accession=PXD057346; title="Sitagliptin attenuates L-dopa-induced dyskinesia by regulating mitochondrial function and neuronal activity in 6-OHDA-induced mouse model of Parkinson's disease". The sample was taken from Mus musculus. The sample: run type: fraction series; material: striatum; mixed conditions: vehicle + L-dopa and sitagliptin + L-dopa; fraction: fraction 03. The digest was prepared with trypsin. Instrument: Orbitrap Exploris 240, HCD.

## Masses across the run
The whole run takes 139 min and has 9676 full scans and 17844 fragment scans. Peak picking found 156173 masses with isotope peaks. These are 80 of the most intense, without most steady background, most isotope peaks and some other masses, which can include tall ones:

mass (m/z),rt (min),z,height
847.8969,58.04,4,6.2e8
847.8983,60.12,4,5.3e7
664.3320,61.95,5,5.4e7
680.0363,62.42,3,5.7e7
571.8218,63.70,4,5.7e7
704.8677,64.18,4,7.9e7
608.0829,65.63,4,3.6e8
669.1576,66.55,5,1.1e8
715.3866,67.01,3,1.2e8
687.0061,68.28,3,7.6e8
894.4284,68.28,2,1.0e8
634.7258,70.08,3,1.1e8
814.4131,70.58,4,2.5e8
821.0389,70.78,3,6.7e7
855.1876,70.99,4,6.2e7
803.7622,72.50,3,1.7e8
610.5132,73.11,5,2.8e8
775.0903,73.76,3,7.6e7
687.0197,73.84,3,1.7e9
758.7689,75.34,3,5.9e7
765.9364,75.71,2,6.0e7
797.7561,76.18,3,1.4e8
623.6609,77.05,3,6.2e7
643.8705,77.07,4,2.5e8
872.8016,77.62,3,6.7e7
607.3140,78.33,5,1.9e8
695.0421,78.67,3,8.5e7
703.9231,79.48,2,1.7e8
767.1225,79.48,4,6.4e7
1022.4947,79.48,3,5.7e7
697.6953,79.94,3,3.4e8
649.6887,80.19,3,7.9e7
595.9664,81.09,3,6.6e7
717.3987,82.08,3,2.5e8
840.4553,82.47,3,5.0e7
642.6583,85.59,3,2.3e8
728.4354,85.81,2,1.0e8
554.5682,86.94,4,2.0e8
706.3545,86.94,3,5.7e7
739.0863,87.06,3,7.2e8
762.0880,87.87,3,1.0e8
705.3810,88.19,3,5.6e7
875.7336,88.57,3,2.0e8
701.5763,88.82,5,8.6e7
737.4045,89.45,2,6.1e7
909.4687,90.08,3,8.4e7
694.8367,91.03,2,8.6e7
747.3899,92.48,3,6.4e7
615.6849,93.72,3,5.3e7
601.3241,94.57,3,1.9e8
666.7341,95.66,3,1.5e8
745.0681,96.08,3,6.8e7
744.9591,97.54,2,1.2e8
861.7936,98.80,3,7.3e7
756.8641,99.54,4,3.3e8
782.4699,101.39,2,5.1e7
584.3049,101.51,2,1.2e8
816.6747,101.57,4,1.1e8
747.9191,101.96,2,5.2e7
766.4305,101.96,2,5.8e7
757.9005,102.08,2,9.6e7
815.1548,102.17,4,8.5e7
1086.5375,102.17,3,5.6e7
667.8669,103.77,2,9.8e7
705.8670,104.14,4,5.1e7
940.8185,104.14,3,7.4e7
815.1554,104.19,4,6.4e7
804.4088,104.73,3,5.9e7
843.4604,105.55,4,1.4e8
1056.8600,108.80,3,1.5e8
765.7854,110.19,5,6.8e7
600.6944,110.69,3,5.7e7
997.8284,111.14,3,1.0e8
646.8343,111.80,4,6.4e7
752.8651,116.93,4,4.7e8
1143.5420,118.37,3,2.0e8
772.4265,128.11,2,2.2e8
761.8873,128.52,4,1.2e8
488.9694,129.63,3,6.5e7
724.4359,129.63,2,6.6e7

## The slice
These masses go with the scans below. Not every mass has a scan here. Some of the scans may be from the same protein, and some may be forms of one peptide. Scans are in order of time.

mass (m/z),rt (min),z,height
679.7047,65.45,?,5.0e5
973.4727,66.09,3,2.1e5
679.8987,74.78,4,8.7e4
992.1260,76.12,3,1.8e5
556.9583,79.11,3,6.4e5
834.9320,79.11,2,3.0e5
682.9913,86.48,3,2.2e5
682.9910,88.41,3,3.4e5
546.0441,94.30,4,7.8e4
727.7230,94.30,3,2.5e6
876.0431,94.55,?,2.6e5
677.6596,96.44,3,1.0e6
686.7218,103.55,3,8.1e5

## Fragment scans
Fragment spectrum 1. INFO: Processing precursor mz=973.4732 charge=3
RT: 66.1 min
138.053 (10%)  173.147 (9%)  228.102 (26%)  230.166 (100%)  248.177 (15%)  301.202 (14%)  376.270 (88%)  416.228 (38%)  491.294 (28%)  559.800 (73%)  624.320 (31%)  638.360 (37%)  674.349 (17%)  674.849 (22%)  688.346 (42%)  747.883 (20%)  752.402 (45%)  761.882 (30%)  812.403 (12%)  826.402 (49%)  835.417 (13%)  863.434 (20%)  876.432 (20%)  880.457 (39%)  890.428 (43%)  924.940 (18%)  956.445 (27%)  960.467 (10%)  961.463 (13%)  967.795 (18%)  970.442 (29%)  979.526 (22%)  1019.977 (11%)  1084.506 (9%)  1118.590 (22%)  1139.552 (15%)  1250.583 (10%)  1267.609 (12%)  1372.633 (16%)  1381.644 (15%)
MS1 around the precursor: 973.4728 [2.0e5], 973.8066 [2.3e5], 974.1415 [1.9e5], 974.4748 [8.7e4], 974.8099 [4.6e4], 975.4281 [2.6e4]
Ranking:
1. [TMT6plex]-ADETK[TMT6plex]DEQFEQC[Carbamidomethyl]VQNFN[Deamidated]K[TMT6plex], 99%
Peak annotations: {"230.166": "tag ion", "301.202": "b1", "376.270": "y1", "416.228": "b2", "491.294": "y2", "559.800": "b6^2", "624.320": "b7^2", "638.360": "y3", "688.346": "b8^2", "752.402": "y4", "761.882": "b9^2", "826.402": "b10^2", "863.434": "y5-NH3", "880.457": "y5", "890.428": "b11^2", "967.795": "precursor-NH3^3", "970.442": "b12^2", "979.526": "y6", "1019.977": "b13^2", "1118.590": "b6", "1139.552": "y7", "1250.583": "y8-NH3", "1267.609": "y8"}

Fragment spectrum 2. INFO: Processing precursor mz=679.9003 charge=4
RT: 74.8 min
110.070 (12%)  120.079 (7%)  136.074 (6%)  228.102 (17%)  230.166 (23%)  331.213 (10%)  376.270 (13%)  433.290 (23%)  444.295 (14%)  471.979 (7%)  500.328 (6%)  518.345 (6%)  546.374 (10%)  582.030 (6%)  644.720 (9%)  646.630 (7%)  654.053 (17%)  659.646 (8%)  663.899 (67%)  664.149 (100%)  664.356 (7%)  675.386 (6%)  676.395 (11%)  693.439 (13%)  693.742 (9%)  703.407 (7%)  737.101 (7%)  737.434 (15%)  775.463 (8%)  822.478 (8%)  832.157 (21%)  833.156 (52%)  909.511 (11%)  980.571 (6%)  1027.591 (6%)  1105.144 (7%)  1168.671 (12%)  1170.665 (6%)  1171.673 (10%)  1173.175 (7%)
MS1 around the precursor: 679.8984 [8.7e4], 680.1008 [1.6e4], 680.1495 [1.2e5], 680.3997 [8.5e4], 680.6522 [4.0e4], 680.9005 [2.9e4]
Ranking:
1. [TMT6plex]-TIPEK[TMT6plex]M[Oxidation]K[TMT6plex]LYSEFLGK[TMT6plex], 99%
Peak annotations: {"120.079": "imm(F)", "136.074": "imm(Y)", "230.166": "tag ion", "331.213": "b1", "376.270": "y1", "433.290": "y2", "444.295": "b2", "546.374": "y3", "663.899": "precursor-CH4SO^4", "664.149": "precursor-CH4SO^4 13C", "675.386": "b11^3", "693.439": "y4", "822.478": "y5", "909.511": "y6"}

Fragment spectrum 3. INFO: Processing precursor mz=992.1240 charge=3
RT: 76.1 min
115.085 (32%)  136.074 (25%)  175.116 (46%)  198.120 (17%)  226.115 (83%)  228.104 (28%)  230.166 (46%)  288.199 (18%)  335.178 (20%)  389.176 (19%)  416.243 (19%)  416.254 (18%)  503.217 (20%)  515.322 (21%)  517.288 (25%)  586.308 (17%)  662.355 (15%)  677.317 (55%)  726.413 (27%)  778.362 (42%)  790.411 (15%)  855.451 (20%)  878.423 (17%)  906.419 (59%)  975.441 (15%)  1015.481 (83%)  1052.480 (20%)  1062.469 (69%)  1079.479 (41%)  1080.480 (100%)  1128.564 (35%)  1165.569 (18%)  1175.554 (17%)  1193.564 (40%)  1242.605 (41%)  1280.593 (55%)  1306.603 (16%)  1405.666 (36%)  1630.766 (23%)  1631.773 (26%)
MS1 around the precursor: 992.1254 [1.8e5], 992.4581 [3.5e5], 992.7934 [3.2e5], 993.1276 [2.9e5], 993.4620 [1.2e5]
Ranking:
1. [TMT6plex]-WTC[Carbamidomethyl]TQSSISPQYNIC[Carbamidomethyl]EQM[Oxidation]VQIR, 99%
Peak annotations: {"136.074": "imm(Y)", "175.116": "y1", "198.120": "internal-PQ-CO", "226.115": "internal-PQ", "230.166": "tag ion", "288.199": "y2", "389.176": "internal-PQY", "416.243": "b1", "416.254": "y3", "503.217": "internal-PQYN", "515.322": "y4", "517.288": "b2", "662.355": "y5", "677.317": "b3", "726.413": "y6-CH4SO", "778.362": "b4", "790.411": "y6", "855.451": "y7-CH4SO", "878.423": "a5", "906.419": "b5", "975.441": "b6-H2O", "1015.481": "y8-CH4SO", "1052.480": "a7", "1062.469": "b7-H2O", "1079.479": "y8", "1080.480": "b7", "1128.564": "y9-CH4SO", "1165.569": "a8", "1175.554": "b8-H2O", "1193.564": "b8", "1242.605": "y10-CH4SO", "1280.593": "b9", "1306.603": "y10", "1405.666": "y11-CH4SO", "1630.766": "y13-CH4SO", "1631.773": "y13-CH4SO 13C"}

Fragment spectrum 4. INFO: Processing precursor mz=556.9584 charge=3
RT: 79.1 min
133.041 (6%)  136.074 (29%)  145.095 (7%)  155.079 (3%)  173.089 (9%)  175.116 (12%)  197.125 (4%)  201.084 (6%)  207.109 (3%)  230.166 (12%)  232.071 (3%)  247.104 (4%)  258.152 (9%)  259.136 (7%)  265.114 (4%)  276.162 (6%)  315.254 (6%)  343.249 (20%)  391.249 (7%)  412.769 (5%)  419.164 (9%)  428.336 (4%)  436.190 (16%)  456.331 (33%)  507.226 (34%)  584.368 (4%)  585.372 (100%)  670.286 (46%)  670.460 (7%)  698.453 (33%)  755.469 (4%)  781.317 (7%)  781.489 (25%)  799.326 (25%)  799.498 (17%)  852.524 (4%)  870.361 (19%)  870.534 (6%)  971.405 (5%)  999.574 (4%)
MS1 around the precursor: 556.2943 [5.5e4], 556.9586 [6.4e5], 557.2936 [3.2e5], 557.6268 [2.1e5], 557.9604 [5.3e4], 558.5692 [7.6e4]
Ranking:
1. [TMT6plex]-LIELTAEYAC[Carbamidomethyl]TR, 99%
Peak annotations: {"133.041": "imm(C(cam))", "136.074": "imm(Y)", "145.095": "internal-TA-CO", "155.079": "internal-TA-H2O", "173.089": "internal-TA", "175.116": "y1", "201.084": "internal-AE", "230.166": "tag ion", "232.071": "internal-AC[Carbamidomethyl]", "258.152": "y2-H2O", "259.136": "y2-NH3", "276.162": "y2", "315.254": "a1", "343.249": "b1", "419.164": "y3-NH3", "428.336": "a2", "436.190": "y3", "456.331": "b2", "507.226": "y4", "585.372": "b3", "670.286": "y5", "670.460": "a4", "698.453": "b4", "781.317": "y6-H2O", "781.489": "b5-H2O", "799.326": "y6", "799.498": "b5", "852.524": "b6-H2O", "870.361": "y7", "870.534": "b6", "971.405": "y8", "999.574": "b7"}

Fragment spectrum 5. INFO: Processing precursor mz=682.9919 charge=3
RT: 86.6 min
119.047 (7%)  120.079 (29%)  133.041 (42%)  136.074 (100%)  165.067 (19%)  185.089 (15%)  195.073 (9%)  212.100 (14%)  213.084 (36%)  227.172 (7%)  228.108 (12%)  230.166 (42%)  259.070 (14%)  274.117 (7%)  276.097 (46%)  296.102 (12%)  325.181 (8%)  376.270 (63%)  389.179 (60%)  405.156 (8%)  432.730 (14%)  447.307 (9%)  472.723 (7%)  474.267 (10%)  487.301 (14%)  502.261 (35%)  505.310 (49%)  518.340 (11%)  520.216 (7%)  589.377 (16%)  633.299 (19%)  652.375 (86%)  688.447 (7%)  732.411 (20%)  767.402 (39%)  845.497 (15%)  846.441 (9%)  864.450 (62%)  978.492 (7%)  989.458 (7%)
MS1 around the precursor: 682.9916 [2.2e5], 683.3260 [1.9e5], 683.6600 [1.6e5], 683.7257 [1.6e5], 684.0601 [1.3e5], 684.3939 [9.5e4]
Ranking:
1. M[Oxidation]QLIMLC[Carbamidomethyl]YNPDFEK[TMT6plex], 99%
Peak annotations: {"120.079": "imm(F)", "133.041": "imm(C(cam))", "136.074": "imm(Y)", "185.089": "internal-PD-CO", "212.100": "b2-CH4SO", "213.084": "internal-PD", "227.172": "internal-LI", "230.166": "tag ion", "259.070": "b2-NH3", "274.117": "internal-LC[Carbamidomethyl]", "276.097": "b2", "325.181": "b3-CH4SO", "376.270": "y1", "389.179": "b3", "405.156": "internal-MLC[Carbamidomethyl]", "432.730": "y5^2", "474.267": "a4", "487.301": "y2-H2O", "502.261": "b4", "505.310": "y2", "633.299": "b5", "652.375": "y3", "767.402": "y4", "846.441": "y5-H2O", "864.450": "y5", "978.492": "y6"}

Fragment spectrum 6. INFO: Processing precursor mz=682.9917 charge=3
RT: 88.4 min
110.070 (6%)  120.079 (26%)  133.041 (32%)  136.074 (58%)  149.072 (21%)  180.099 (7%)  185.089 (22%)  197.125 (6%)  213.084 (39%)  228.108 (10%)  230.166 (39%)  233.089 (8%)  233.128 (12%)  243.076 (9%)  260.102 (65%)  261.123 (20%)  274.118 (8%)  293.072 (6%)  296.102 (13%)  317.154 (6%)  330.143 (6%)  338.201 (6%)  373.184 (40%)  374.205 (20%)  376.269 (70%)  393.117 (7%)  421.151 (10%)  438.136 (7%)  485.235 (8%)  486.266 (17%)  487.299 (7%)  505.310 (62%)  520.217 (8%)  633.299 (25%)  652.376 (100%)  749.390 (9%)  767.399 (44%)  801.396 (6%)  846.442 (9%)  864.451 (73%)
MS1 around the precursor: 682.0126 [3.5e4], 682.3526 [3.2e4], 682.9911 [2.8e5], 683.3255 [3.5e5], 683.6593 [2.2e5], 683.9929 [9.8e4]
Same precursor as scan 5, but 2 min later. A modification may sit on another residue here, which would move the fragments between the two sites. Shared peaks include scan 5's b5, y1, y2, y3, y4 and y5.
Ranking:
1. MQLIM[Oxidation]LC[Carbamidomethyl]YNPDFEK[TMT6plex], 99%
Peak annotations: {"120.079": "imm(F)", "133.041": "imm(C(cam))", "136.074": "imm(Y)", "185.089": "internal-PD-CO", "213.084": "internal-PD", "230.166": "tag ion", "233.128": "internal-IM[Oxidation]-CO", "243.076": "b2-NH3", "260.102": "b2", "261.123": "internal-IM[Oxidation]", "274.118": "internal-LC[Carbamidomethyl]", "373.184": "b3", "374.205": "internal-LIM[Oxidation]", "376.269": "y1", "421.151": "internal-M[Oxidation]LC[Carbamidomethyl]", "438.136": "internal-C[Carbamidomethyl]YN", "486.266": "b4", "487.299": "y2-H2O", "505.310": "y2", "633.299": "b5", "652.376": "y3", "749.390": "y4-H2O", "767.399": "y4", "846.442": "y5-H2O", "864.451": "y5"}

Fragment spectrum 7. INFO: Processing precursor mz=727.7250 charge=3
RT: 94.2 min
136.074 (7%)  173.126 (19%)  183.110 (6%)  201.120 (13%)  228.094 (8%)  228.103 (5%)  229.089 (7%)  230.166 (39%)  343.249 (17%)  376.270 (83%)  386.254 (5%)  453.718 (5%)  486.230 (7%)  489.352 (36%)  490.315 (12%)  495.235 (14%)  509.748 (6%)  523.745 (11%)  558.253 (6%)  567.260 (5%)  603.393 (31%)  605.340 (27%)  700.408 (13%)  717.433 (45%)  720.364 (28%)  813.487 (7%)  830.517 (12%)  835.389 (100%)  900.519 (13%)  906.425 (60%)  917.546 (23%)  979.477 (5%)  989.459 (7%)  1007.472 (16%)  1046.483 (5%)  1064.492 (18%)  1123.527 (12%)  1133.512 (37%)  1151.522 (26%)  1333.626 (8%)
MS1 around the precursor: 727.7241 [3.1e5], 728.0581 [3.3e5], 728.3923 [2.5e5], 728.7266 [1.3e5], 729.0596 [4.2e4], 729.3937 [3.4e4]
Ranking:
1. [TMT6plex]-LFDDDATGSISLNNIK[TMT6plex], 99%
Peak annotations: {"173.126": "internal-SI-CO", "183.110": "internal-SI-H2O", "201.120": "internal-SI", "229.089": "internal-NN", "230.166": "tag ion", "343.249": "b1", "376.270": "y1", "489.352": "y2", "490.315": "b2", "603.393": "y3", "605.340": "b3", "700.408": "y4-NH3", "717.433": "y4", "720.364": "b4", "813.487": "y5-NH3", "830.517": "y5", "835.389": "b5", "900.519": "y6-NH3", "906.425": "b6", "917.546": "y6", "979.477": "a7", "989.459": "b7-H2O", "1007.472": "b7", "1046.483": "b8-H2O", "1064.492": "b8", "1123.527": "a9", "1133.512": "b9-H2O", "1151.522": "b9", "1333.626": "b11-H2O"}

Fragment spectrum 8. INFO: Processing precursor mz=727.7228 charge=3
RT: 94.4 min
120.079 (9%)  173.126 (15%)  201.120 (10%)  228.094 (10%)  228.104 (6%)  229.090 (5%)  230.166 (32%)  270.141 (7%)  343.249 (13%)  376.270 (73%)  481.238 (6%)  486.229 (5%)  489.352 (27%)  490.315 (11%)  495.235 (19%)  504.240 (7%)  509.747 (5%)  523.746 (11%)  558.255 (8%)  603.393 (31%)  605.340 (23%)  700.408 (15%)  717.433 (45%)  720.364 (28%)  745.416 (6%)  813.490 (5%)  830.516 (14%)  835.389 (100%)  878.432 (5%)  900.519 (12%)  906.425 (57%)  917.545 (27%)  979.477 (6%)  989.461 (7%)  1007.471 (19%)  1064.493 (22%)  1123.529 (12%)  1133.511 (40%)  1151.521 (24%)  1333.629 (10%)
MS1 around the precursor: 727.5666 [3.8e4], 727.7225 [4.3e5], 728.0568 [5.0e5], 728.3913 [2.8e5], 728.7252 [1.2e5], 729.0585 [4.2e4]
The same precursor as scan 7 and at about the same time. Shared peaks include scan 7's b8, b9, y1, y2, y3, y4, y5 and y6.
Ranking:
1. [TMT6plex]-LFDDDATGSISLNNIK[TMT6plex], 99%
Peak annotations: {"120.079": "imm(F)", "173.126": "internal-SI-CO", "201.120": "internal-SI", "229.090": "internal-NN", "230.166": "tag ion", "343.249": "b1", "376.270": "y1", "489.352": "y2", "490.315": "b2", "603.393": "y3", "605.340": "b3", "700.408": "y4-NH3", "717.433": "y4", "720.364": "b4", "813.490": "y5-NH3", "830.516": "y5", "835.389": "b5", "878.432": "a6", "900.519": "y6-NH3", "906.425": "b6", "917.545": "y6", "979.477": "a7", "989.461": "b7-H2O", "1007.471": "b7", "1064.493": "b8", "1123.529": "a9", "1133.511": "b9-H2O", "1151.521": "b9", "1333.629": "b11-H2O"}

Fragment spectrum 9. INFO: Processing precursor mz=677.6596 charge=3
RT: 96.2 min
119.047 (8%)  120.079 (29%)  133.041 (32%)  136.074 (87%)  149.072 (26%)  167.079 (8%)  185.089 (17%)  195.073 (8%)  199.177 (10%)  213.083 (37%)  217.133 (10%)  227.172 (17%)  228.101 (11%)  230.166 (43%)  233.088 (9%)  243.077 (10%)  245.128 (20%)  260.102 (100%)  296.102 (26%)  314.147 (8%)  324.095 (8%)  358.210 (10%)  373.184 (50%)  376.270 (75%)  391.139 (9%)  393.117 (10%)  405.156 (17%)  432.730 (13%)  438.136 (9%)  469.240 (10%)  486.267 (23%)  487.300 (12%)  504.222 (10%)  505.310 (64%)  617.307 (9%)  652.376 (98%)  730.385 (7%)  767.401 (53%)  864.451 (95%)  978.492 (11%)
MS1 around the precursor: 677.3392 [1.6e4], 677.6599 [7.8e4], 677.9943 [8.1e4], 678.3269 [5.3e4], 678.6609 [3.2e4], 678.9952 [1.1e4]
Compared with scan 6, the neutral mass is about 16.00 Da lighter. Shared peaks include that scan's b2, b3, b4, y1, y2, y3, y4 and y5. Moved by the same mass: that scan's b5 to 617.307.
Ranking:
1. MQLIMLC[Carbamidomethyl]YNPDFEK[TMT6plex], 99%
Peak annotations: {"120.079": "imm(F)", "133.041": "imm(C(cam))", "136.074": "imm(Y)", "185.089": "internal-PD-CO", "199.177": "internal-LI-CO", "213.083": "internal-PD", "217.133": "internal-IM-CO", "227.172": "internal-LI", "230.166": "tag ion", "243.077": "b2-NH3", "245.128": "internal-IM", "260.102": "b2", "296.102": "internal-C[Carbamidomethyl]Y-CO", "324.095": "internal-C[Carbamidomethyl]Y", "358.210": "internal-LIM", "373.184": "b3", "376.270": "y1", "405.156": "internal-MLC[Carbamidomethyl]", "432.730": "y5^2", "438.136": "internal-C[Carbamidomethyl]YN", "469.240": "b4-NH3", "486.267": "b4", "487.300": "y2-H2O", "505.310": "y2", "617.307": "b5", "652.376": "y3", "730.385": "b6", "767.401": "y4", "864.451": "y5", "978.492": "y6"}

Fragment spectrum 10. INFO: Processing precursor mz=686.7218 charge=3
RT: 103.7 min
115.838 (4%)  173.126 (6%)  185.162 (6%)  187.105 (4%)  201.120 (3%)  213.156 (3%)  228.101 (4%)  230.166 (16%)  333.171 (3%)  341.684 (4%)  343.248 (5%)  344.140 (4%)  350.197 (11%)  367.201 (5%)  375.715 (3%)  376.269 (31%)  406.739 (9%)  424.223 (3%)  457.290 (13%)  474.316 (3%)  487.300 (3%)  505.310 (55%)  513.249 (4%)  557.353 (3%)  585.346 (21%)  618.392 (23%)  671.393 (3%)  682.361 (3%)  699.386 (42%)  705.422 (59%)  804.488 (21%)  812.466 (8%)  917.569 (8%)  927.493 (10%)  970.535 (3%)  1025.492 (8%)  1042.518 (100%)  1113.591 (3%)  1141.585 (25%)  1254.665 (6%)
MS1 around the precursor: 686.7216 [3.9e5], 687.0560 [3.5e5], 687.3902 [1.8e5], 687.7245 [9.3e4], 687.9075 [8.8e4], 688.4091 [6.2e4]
Ranking:
1. [TMT6plex]-LNQNLN[Deamidated]DVLVSLEK[TMT6plex], 99%
Peak annotations: {"173.126": "internal-SL-CO", "185.162": "internal-VL-CO", "187.105": "internal-VS", "201.120": "internal-SL", "213.156": "internal-VL", "230.166": "tag ion", "343.248": "b1", "344.140": "internal-LN[Deamidated]D", "376.269": "y1", "457.290": "b2", "487.300": "y2-H2O", "505.310": "y2", "557.353": "a3", "585.346": "b3", "618.392": "y3", "671.393": "a4", "682.361": "b4-NH3", "699.386": "b4", "705.422": "y4", "804.488": "y5", "812.466": "b5", "917.569": "y6", "927.493": "b6", "1025.492": "b7-NH3", "1042.518": "b7", "1113.591": "a8", "1141.585": "b8", "1254.665": "b9"}

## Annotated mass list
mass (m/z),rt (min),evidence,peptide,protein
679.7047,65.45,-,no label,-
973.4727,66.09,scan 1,[TMT6plex]-ADETK[TMT6plex]DEQFEQC[Carbamidomethyl]VQNFN[Deamidated]K[TMT6plex],Bin1
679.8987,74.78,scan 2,[TMT6plex]-TIPEK[TMT6plex]M[Oxidation]K[TMT6plex]LYSEFLGK[TMT6plex],Gstm1
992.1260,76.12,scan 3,[TMT6plex]-WTC[Carbamidomethyl]TQSSISPQYNIC[Carbamidomethyl]EQM[Oxidation]VQIR,Cyfip2
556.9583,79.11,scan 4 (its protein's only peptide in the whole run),[TMT6plex]-LIELTAEYAC[Carbamidomethyl]TR,Acad9 (rests on one peptide)
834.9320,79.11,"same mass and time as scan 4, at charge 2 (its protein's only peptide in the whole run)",[TMT6plex]-LIELTAEYAC[Carbamidomethyl]TR,Acad9 (rests on one peptide)
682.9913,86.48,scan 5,M[Oxidation]QLIMLC[Carbamidomethyl]YNPDFEK[TMT6plex],Gstm1
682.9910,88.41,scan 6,MQLIM[Oxidation]LC[Carbamidomethyl]YNPDFEK[TMT6plex],Gstm1
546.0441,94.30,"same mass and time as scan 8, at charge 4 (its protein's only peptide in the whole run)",[TMT6plex]-LFDDDATGSISLNNIK[TMT6plex],Cetn4 (rests on one peptide)
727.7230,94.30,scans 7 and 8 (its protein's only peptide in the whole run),[TMT6plex]-LFDDDATGSISLNNIK[TMT6plex],Cetn4 (rests on one peptide)
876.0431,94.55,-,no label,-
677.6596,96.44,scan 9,MQLIMLC[Carbamidomethyl]YNPDFEK[TMT6plex],Gstm1
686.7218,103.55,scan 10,[TMT6plex]-LNQNLN[Deamidated]DVLVSLEK[TMT6plex],Bin1

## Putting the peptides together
- Scans 1 and 10: 2 peptides of Myc box-dependent-interacting protein 1 (Bin1, O08539). These scans cover residues 36-53 and 259-272 of its 588 residues.
- Scans 2, 5, 6 and 9: 2 peptides of Glutathione S-transferase Mu 1 (Gstm1, P10649). These scans cover residues 109-122 and 130-144 of its 218 residues.